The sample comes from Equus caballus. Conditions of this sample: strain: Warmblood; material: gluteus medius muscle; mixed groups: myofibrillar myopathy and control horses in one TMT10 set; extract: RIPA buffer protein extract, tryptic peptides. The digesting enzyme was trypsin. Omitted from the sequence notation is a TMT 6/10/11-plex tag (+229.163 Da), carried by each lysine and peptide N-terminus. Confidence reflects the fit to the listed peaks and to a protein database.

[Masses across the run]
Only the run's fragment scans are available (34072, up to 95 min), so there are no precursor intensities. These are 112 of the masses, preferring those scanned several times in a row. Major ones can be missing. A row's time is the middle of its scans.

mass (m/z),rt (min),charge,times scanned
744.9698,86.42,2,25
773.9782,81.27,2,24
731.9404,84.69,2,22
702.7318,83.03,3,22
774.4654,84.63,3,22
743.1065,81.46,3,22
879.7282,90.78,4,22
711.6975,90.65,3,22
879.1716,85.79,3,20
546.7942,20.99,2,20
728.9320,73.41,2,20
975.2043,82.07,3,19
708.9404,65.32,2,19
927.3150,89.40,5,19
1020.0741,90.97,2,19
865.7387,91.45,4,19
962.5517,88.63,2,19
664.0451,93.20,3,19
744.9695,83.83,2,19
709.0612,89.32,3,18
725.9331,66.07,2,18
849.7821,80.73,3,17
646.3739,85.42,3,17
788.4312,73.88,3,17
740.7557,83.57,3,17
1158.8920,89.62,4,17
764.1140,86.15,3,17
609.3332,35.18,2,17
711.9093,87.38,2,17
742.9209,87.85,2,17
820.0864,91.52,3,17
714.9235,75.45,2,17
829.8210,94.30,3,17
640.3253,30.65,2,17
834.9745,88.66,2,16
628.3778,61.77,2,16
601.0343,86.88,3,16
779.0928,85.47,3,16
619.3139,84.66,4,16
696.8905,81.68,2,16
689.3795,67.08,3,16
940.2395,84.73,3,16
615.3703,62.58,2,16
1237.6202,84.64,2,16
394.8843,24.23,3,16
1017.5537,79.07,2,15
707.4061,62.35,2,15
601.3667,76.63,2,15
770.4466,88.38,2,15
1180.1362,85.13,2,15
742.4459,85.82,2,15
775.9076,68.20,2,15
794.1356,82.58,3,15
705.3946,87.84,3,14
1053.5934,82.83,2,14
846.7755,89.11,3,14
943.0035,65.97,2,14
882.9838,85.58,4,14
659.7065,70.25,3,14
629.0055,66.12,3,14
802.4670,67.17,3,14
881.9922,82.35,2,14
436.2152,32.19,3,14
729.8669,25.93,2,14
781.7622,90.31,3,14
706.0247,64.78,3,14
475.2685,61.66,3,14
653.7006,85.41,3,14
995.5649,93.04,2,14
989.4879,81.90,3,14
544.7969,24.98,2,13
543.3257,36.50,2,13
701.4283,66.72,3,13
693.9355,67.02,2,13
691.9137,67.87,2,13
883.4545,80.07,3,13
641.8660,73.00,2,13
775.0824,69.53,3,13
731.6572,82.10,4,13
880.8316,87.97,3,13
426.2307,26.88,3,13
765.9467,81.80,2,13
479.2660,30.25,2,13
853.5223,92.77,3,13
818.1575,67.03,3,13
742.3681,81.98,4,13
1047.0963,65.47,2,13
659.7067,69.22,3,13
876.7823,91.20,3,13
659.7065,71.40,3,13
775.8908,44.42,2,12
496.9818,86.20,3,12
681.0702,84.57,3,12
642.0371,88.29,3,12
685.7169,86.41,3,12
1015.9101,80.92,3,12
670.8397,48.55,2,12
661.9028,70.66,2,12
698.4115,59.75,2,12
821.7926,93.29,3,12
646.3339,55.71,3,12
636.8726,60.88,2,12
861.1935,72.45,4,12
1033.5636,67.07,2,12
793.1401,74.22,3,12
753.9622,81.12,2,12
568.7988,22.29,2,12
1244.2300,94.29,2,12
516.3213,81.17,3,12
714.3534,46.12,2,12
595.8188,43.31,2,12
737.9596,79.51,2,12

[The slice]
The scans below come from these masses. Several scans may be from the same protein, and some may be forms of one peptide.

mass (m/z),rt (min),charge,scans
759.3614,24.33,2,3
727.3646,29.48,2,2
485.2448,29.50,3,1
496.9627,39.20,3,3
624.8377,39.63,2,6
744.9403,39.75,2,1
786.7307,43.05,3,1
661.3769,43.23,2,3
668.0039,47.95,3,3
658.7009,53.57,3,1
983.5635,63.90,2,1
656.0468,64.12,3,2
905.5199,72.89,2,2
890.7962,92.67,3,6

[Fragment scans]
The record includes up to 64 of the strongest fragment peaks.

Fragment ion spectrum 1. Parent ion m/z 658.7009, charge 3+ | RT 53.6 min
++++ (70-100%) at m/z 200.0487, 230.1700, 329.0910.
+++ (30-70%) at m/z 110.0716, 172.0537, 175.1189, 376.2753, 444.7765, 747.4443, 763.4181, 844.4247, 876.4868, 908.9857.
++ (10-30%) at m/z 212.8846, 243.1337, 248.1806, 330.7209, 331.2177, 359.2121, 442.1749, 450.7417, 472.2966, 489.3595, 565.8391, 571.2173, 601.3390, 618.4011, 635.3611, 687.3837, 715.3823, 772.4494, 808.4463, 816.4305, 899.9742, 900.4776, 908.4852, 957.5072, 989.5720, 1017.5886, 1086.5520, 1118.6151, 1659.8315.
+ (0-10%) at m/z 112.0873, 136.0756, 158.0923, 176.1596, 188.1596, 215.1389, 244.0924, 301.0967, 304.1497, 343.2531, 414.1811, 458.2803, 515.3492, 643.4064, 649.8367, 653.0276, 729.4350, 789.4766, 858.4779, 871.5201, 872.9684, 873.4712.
Peptide: ELENELEVEQKR (99%)
Assigned peaks:
175.1189,y1+
330.7209,y3++
789.4766,y4+
444.7765,y5++
1017.5886,y6+
565.8391,y7++
687.3837,y9++
808.4463,y11++
359.2121,b1+
472.2966,b2+
601.3390,b3+
715.3823,b4+
844.4247,b5+
957.5072,b6+
1086.5520,b7+
158.0923,y1-NH3+
515.3492,y2-NH3+
643.4064,y3-NH3+
772.4494,y4-NH3+
871.5201,y5-NH3+
331.2177,a1+
816.4305,a5+
653.0276,prec-NH3+++
112.0873,imm R-NH3
230.1700,whole tag

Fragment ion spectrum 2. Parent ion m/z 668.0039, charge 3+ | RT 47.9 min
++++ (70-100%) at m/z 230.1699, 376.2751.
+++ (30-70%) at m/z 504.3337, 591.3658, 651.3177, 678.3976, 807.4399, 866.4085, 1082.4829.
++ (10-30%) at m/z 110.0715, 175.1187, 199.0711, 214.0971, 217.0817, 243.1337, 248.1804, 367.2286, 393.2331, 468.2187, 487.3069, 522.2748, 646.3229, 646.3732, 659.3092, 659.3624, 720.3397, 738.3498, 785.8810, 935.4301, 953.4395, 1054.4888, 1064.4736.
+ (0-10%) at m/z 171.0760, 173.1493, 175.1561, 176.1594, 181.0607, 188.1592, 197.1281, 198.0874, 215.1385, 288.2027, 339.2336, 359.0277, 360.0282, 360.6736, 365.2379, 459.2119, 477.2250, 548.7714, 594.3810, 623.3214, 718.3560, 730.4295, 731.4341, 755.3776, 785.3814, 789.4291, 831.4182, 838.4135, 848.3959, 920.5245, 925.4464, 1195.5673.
Peptide: YEESQSELESSQK (99%)
Assigned peaks:
376.2751,y1+
504.3337,y2+
591.3658,y3+
678.3976,y4+
807.4399,y5+
920.5245,y6+
393.2331,b1+
522.2748,b2+
651.3177,b3+
738.3498,b4+
866.4085,b5+
953.4395,b6+
1082.4829,b7+
1195.5673,b8+
487.3069,y2-NH3+
789.4291,y5-H2O+
720.3397,b4-H2O+
848.3959,b5-H2O+
935.4301,b6-H2O+
1064.4736,b7-H2O+
365.2379,a1+
623.3214,a3+
838.4135,a5+
925.4464,a6+
1054.4888,a7+
199.0711,int. ES-H2O
215.1385,int. EL-CO
217.0817,int. ES
243.1337,int. EL
230.1699,whole tag

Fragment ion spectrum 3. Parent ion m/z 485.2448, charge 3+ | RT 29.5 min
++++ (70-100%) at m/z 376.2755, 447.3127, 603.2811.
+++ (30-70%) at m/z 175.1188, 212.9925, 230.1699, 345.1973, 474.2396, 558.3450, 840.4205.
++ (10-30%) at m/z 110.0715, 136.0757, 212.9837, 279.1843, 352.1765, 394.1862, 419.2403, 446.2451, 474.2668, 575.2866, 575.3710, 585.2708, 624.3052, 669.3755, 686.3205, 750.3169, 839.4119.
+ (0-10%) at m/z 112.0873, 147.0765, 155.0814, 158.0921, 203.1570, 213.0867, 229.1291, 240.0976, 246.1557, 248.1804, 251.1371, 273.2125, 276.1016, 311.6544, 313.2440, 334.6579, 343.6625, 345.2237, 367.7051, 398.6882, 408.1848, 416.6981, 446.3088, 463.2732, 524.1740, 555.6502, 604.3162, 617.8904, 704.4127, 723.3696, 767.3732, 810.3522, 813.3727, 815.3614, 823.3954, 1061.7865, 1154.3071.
Peptide: DEEM[+15.9949]EQAK (99%)
Assigned peaks:
376.2755,y1+
447.3127,y2+
575.3710,y3+
704.4127,y4+
345.1973,b1+
474.2396,b2+
603.2811,b3+
750.3169,b4+
558.3450,y3-NH3+
585.2708,b3-H2O+
686.3205,b4-CH4SO+
815.3614,b5-CH4SO+
446.2451,a2+
575.2866,a3+
230.1699,whole tag

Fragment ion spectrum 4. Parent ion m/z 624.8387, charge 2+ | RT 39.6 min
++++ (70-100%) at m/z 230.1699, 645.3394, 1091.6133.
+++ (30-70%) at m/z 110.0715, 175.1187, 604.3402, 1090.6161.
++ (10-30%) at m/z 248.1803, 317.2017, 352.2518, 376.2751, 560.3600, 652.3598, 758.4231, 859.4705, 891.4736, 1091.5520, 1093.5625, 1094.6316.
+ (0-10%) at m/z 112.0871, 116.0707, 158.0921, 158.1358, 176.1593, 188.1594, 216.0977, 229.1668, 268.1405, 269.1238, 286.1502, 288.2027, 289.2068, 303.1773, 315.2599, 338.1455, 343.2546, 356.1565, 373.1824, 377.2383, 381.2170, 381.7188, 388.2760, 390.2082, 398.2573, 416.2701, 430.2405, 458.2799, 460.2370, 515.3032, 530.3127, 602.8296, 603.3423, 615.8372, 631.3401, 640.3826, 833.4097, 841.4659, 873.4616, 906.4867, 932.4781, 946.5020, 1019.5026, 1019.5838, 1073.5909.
Peptide: SVNDLTSQR (99%)
Assigned peaks:
175.1187,y1+
303.1773,y2+
390.2082,y3+
604.3402,y5+
833.4097,y7+
932.4781,y8+
317.2017,b1+
416.2701,b2+
530.3127,b3+
645.3394,b4+
758.4231,b5+
859.4705,b6+
946.5020,b7+
158.0921,y1-NH3+
286.1502,y2-NH3+
373.1824,y3-NH3+
398.2573,b2-H2O+
841.4659,b6-H2O+
289.2068,a1+
388.2760,a2+
615.8372,prec-H2O++
112.0871,imm R-NH3
230.1699,whole tag

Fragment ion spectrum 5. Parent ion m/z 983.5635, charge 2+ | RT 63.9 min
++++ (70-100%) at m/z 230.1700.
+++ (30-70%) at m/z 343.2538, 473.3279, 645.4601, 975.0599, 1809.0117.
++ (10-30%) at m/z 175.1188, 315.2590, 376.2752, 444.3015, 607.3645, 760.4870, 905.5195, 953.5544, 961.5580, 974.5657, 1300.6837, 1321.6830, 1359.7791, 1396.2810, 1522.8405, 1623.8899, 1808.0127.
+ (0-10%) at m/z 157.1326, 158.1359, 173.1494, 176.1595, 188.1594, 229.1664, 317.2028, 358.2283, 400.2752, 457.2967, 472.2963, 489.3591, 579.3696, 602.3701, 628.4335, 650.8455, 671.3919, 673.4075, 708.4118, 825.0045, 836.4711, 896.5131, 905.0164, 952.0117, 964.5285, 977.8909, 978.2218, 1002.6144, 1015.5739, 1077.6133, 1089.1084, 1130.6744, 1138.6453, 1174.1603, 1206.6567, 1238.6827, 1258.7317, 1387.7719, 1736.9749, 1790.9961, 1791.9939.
Peptide: LTYTQQLEDLKR (99%)
Assigned peaks:
175.1188,y1+
645.4601,y3+
760.4870,y4+
1002.6144,y6+
1130.6744,y7+
1258.7317,y8+
1359.7791,y9+
1522.8405,y10+
1623.8899,y11+
343.2538,b1+
444.3015,b2+
607.3645,b3+
708.4118,b4+
836.4711,b5+
964.5285,b6+
1077.6133,b7+
1206.6567,b8+
1321.6830,b9+
896.5131,b11++
628.4335,y3-NH3+
671.3919,y9-H2O++
315.2590,a1+
579.3696,a3+
974.5657,prec-H2O++
975.0599,prec-NH3++
230.1700,whole tag

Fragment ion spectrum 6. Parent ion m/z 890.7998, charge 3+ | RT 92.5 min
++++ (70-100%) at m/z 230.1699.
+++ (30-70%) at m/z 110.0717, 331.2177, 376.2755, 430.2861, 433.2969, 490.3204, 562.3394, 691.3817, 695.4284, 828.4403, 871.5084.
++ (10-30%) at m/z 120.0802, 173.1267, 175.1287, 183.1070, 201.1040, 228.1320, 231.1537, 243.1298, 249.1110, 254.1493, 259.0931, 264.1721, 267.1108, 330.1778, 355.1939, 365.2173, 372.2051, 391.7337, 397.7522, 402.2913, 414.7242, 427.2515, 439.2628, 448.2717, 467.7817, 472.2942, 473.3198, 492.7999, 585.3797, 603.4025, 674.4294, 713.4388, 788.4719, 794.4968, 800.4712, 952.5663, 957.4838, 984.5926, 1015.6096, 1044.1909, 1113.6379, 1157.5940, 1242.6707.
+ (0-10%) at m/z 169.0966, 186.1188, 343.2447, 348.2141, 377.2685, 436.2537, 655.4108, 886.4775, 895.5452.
Peptide: LELQSALEEAEASLEHEEGK (99%)
Assigned peaks:
376.2755,y1+
433.2969,y2+
562.3394,y3+
691.3817,y4+
828.4403,y5+
414.7242,y5++
957.4838,y6+
1157.5940,y8+
472.2942,b2+
585.3797,b3+
713.4388,b4+
800.4712,b5+
871.5084,b6+
984.5926,b7+
1113.6379,b8+
1242.6707,b9+
695.4284,b4-H2O+
110.0717,imm H
230.1699,whole tag

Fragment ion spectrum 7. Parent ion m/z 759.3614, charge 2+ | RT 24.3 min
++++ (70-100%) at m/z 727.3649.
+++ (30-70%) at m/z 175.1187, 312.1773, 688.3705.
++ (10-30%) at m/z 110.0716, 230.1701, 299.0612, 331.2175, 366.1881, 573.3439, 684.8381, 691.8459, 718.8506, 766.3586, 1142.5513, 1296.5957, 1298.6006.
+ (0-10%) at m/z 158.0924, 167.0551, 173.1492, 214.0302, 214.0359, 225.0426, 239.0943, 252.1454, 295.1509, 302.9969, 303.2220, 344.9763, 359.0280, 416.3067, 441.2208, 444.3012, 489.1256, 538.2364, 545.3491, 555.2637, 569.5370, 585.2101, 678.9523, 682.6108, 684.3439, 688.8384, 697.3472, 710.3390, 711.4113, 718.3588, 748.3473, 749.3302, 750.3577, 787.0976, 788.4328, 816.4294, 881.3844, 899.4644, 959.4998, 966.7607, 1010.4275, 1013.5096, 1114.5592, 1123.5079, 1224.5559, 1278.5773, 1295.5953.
Peptide: TLEDQM[+15.9949]NEHR (99%)
Assigned peaks:
175.1187,y1+
312.1773,y2+
441.2208,y3+
555.2637,y4+
331.2175,b1+
444.3012,b2+
573.3439,b3+
688.3705,b4+
816.4294,b5+
158.0924,y1-NH3+
295.1509,y2-NH3+
538.2364,y4-NH3+
766.3586,y6-CH4SO+
881.3844,y7-CH4SO+
1010.4275,y8-CH4SO+
1123.5079,y9-CH4SO+
899.4644,b6-CH4SO+
1013.5096,b7-CH4SO+
1142.5513,b8-CH4SO+
303.2220,a1+
416.3067,a2+
545.3491,a3+
788.4328,a5+
727.3649,prec-CH4SO++
750.3577,prec-H2O++
110.0716,imm H
230.1701,whole tag

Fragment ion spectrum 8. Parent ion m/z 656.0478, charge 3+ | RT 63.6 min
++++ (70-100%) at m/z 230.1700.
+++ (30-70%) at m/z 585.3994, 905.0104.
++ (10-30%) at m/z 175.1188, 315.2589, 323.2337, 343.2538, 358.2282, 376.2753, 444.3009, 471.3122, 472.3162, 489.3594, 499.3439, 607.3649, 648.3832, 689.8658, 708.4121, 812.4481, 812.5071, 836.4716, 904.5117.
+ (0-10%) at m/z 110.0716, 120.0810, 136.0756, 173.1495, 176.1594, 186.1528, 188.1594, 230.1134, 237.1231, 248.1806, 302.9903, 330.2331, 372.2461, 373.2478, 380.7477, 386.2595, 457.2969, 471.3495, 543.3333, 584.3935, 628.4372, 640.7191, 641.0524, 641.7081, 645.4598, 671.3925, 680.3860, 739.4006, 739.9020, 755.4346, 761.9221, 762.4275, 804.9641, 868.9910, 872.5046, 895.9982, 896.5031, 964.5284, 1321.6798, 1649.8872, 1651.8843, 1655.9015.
Same neutral mass as scan 5, in a different charge state and at about the same time. Recurring here: scan 5's b2+, b3+, b4+, b5+, b6+, b9+, y1+ and y3+.
Peptide: LTYTQQLEDLKR (99%)
Assigned peaks:
175.1188,y1+
645.4598,y3+
323.2337,y3++
380.7477,y4++
680.3860,y9++
761.9221,y10++
812.4481,y11++
343.2538,b1+
444.3009,b2+
607.3649,b3+
708.4121,b4+
836.4716,b5+
964.5284,b6+
1321.6798,b9+
628.4372,y3-NH3+
872.5046,y5-NH3+
671.3925,y9-H2O++
315.2589,a1+
136.0756,imm Y
230.1700,whole tag
762.4275,y10++ 13C

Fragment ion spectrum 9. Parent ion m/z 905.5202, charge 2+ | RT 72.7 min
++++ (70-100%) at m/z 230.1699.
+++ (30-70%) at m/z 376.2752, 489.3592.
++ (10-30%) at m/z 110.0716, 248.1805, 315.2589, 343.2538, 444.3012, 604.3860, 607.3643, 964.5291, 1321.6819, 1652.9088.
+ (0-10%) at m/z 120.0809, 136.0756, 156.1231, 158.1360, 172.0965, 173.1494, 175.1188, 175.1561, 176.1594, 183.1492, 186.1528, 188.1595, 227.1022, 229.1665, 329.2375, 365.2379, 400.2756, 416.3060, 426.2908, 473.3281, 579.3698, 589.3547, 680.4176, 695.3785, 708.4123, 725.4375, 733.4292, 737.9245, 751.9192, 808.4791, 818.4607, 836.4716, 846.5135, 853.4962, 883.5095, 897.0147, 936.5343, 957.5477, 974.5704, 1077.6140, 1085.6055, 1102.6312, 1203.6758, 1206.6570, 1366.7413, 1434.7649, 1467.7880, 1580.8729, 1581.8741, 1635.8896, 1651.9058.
Against scan 5, this peptide measures about 156.09 Da lighter. Shared peaks include scan 5's b2+, b3+, b4+, b5+, b6+, b7+, b8+ and b9+. Moved by the same mass: that scan's y4+ to 604.3860 (y3+ here), y6+ to 846.5135 (y5+ here), y7+ to 974.5704 (y6+ here), y8+ to 1102.6312 (y7+ here), y9+ to 1203.6758 (y8+ here).
Peptide: LTYTQQLEDLK (99%)
Assigned peaks:
376.2752,y1+
489.3592,y2+
604.3860,y3+
733.4292,y4+
846.5135,y5+
974.5704,y6+
1102.6312,y7+
1203.6758,y8+
1366.7413,y9+
1467.7880,y10+
343.2538,b1+
444.3012,b2+
607.3643,b3+
708.4123,b4+
836.4716,b5+
964.5291,b6+
1077.6140,b7+
1206.6570,b8+
1321.6819,b9+
1434.7649,b10+
957.5477,y6-NH3+
1085.6055,y7-NH3+
426.2908,b2-H2O+
589.3547,b3-H2O+
818.4607,b5-H2O+
315.2589,a1+
416.3060,a2+
579.3698,a3+
680.4176,a4+
808.4791,a5+
936.5343,a6+
897.0147,prec-NH3++
136.0756,imm Y
230.1699,whole tag

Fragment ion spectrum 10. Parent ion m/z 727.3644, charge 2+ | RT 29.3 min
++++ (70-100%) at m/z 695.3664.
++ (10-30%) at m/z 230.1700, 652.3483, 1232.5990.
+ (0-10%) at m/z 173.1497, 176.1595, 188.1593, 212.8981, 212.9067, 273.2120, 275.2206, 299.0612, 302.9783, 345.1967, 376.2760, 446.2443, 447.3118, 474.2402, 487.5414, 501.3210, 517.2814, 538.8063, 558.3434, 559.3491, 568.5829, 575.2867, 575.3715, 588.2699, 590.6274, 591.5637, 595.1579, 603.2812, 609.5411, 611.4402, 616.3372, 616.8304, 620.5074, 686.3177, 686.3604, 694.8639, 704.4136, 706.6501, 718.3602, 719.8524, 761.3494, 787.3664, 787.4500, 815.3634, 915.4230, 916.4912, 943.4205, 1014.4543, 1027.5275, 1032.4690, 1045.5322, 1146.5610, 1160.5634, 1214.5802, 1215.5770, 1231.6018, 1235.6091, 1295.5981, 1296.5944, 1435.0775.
Same neutral mass as scan 3, at another charge and at about the same time. The peaks in common include that scan's b1+, b2+, b3+, y1+, y2+, y3+ and y4+.
Peptide: DEEM[+15.9949]EQAK (99%)
Assigned peaks:
376.2760,y1+
447.3118,y2+
575.3715,y3+
704.4136,y4+
345.1967,b1+
474.2402,b2+
603.2812,b3+
558.3434,y3-NH3+
787.4500,y5-CH4SO+
916.4912,y6-CH4SO+
1045.5322,y7-CH4SO+
686.3177,b4-CH4SO+
815.3634,b5-CH4SO+
943.4205,b6-CH4SO+
1014.4543,b7-CH4SO+
446.2443,a2+
575.2867,a3+
695.3664,prec-CH4SO++
718.3602,prec-H2O++
230.1700,whole tag

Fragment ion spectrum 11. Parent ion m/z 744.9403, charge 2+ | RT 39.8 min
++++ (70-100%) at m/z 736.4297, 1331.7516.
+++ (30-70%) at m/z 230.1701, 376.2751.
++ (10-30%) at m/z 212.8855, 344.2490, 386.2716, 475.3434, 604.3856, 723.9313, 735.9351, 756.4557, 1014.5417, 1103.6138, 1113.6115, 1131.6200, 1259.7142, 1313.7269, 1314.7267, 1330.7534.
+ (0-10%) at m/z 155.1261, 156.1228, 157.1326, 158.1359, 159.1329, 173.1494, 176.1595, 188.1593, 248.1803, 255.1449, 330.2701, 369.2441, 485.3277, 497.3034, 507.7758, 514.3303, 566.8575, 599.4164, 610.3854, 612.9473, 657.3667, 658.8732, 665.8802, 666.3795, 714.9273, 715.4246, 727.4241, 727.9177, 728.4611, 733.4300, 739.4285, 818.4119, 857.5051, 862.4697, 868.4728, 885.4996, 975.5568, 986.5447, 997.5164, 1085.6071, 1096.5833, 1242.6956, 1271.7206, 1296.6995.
Peptide: RQLEEEVK (99%)
Assigned peaks:
376.2751,y1+
475.3434,y2+
604.3856,y3+
733.4300,y4+
862.4697,y5+
975.5568,y6+
1103.6138,y7+
386.2716,b1+
514.3303,b2+
756.4557,b4+
885.4996,b5+
1014.5417,b6+
507.7758,b6++
1113.6115,b7+
715.4246,y4-H2O+
1085.6071,y7-H2O+
497.3034,b2-NH3+
610.3854,b3-NH3+
739.4285,b4-NH3+
868.4728,b5-NH3+
997.5164,b6-NH3+
1096.5833,b7-NH3+
599.4164,a3+
728.4611,a4+
857.5051,a5+
986.5447,a6+
735.9351,prec-H2O++
736.4297,prec-NH3++
230.1701,whole tag

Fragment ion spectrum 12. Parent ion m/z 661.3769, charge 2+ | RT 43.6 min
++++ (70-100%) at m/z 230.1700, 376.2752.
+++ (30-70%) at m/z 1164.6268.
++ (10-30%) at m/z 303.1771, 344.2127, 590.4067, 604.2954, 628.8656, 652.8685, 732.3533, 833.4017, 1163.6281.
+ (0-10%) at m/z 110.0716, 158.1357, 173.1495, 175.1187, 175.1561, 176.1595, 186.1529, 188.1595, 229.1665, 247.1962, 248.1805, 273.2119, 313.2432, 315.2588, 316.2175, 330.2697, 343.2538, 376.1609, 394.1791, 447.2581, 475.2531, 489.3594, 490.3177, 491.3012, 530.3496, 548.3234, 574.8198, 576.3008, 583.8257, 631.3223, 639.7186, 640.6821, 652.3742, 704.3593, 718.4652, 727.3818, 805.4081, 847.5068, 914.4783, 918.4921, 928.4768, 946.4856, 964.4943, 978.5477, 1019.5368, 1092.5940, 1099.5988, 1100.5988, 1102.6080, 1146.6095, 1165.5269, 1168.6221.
Peptide: NMEQTIK (99%)
Assigned peaks:
376.2752,y1+
489.3594,y2+
590.4067,y3+
718.4652,y4+
847.5068,y5+
978.5477,y6+
344.2127,b1+
475.2531,b2+
604.2954,b3+
732.3533,b4+
833.4017,b5+
946.4856,b6+
928.4768,b6-H2O+
316.2175,a1+
447.2581,a2+
576.3008,a3+
704.3593,a4+
805.4081,a5+
918.4921,a6+
652.3742,prec-H2O++
652.8685,prec-NH3++
230.1700,whole tag

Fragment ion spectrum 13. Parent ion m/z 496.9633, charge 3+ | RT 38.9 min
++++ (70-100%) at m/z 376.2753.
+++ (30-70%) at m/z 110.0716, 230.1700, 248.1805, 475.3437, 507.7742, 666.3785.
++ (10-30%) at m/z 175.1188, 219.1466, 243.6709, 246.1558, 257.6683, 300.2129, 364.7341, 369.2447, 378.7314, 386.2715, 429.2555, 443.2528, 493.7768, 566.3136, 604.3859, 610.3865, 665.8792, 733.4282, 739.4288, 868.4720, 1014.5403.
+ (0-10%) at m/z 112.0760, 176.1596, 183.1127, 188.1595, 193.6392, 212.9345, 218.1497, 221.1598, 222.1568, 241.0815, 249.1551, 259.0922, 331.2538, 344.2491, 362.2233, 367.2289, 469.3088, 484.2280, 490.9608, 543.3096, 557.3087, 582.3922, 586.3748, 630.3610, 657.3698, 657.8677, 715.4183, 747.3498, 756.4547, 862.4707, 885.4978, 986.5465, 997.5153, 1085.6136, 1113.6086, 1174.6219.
Same neutral mass as scan 11, at another charge. The peaks in common include scan 11's b6+, b6++, b7+, y1+, y2+, y3+, y4+ and y5+.
Peptide: RQLEEEVK (99%)
Assigned peaks:
376.2753,y1+
475.3437,y2+
604.3859,y3+
733.4282,y4+
862.4707,y5+
386.2715,b1+
193.6392,b1++
257.6683,b2++
756.4547,b4+
378.7314,b4++
885.4978,b5+
443.2528,b5++
1014.5403,b6+
507.7742,b6++
1113.6086,b7+
557.3087,b7++
586.3748,y3-H2O+
715.4183,y4-H2O+
543.3096,y7-H2O++
249.1551,b2-NH3++
610.3865,b3-NH3+
739.4288,b4-NH3+
868.4720,b5-NH3+
997.5153,b6-NH3+
986.5465,a6+
1085.6136,a7+
490.9608,prec-H2O+++
241.0815,int. EE-H2O
259.0922,int. EE
230.1700,whole tag

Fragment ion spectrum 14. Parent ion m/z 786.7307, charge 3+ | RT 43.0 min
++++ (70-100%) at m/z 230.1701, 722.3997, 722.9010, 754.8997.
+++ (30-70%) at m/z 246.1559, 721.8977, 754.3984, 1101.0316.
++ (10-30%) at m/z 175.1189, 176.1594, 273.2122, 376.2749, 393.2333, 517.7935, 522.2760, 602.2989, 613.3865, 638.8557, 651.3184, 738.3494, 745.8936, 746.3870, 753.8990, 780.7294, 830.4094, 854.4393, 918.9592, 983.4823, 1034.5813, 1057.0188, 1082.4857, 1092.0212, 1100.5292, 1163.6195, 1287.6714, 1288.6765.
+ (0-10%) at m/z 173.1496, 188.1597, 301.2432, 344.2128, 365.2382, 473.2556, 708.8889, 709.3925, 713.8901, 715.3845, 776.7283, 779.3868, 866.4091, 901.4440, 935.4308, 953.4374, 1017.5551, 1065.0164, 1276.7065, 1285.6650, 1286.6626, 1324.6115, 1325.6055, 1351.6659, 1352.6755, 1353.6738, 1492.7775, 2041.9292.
Relative to scan 2, this peptide measures about 356.18 Da heavier. Recurring here: scan 2's b1+, b2+, b3+, b4+, b5+, b6+ and b7+. Shifted by that mass: that scan's y4+ to 1034.5813 (y7+ here), y5+ to 1163.6195 (y8+ here), y6+ to 1276.7065 (y9+ here).
Peptide: YEESQSELESSQKEAR (99%)
Assigned peaks:
175.1189,y1+
246.1559,y2+
1034.5813,y7+
517.7935,y7++
1163.6195,y8+
1276.7065,y9+
638.8557,y9++
1492.7775,y11+
854.4393,y13++
918.9592,y14++
983.4823,y15++
393.2333,b1+
522.2760,b2+
651.3184,b3+
738.3494,b4+
866.4091,b5+
953.4374,b6+
1082.4857,b7+
1324.6115,b9+
1057.0188,b14++
1017.5551,y7-NH3+
935.4308,b6-H2O+
365.2382,a1+
780.7294,prec-H2O+++
230.1701,whole tag
1325.6055,b9+ 13C
Looks chimeric with: NEELDAM[+15.9949]M[+15.9949]K, charge 2, m/z 785.89; its peaks: y1+ 376.2749, b2+ 473.2556, b3+ 602.2989, b4+ 715.3845, b5+ 830.4094, b6+ 901.4440

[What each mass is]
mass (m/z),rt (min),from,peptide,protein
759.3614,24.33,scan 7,TLEDQM[+15.9949]NEHR,MYH7
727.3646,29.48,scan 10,DEEM[+15.9949]EQAK,MYH7
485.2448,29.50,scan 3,DEEM[+15.9949]EQAK,MYH7
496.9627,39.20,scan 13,RQLEEEVK,MYH7
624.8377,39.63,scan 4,SVNDLTSQR,MYH7
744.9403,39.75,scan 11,RQLEEEVK,MYH7
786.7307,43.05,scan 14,YEESQSELESSQKEAR,MYH7
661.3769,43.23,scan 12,NMEQTIK,MYH7
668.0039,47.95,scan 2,YEESQSELESSQK,MYH7
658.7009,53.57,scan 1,ELENELEVEQKR,MYH7
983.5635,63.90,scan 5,LTYTQQLEDLKR,MYH7
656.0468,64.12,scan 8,LTYTQQLEDLKR,MYH7
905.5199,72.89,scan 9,LTYTQQLEDLK,MYH7
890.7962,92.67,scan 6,LELQSALEEAEASLEHEEGK,MYH7

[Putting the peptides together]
- Scans 1, 2, 3, 4, 5, 6, 7, 8, 9, 10, 11, 12, 13 and 14: 11 peptides of Myosin-7 (MYH7, Q8MJU9). These scans cover residues 1251-1260, 1269-1277, 1306-1324, 1460-1475, 1538-1557, 1580-1587, 1785-1791 and 1821-1832 of its 1935 residues.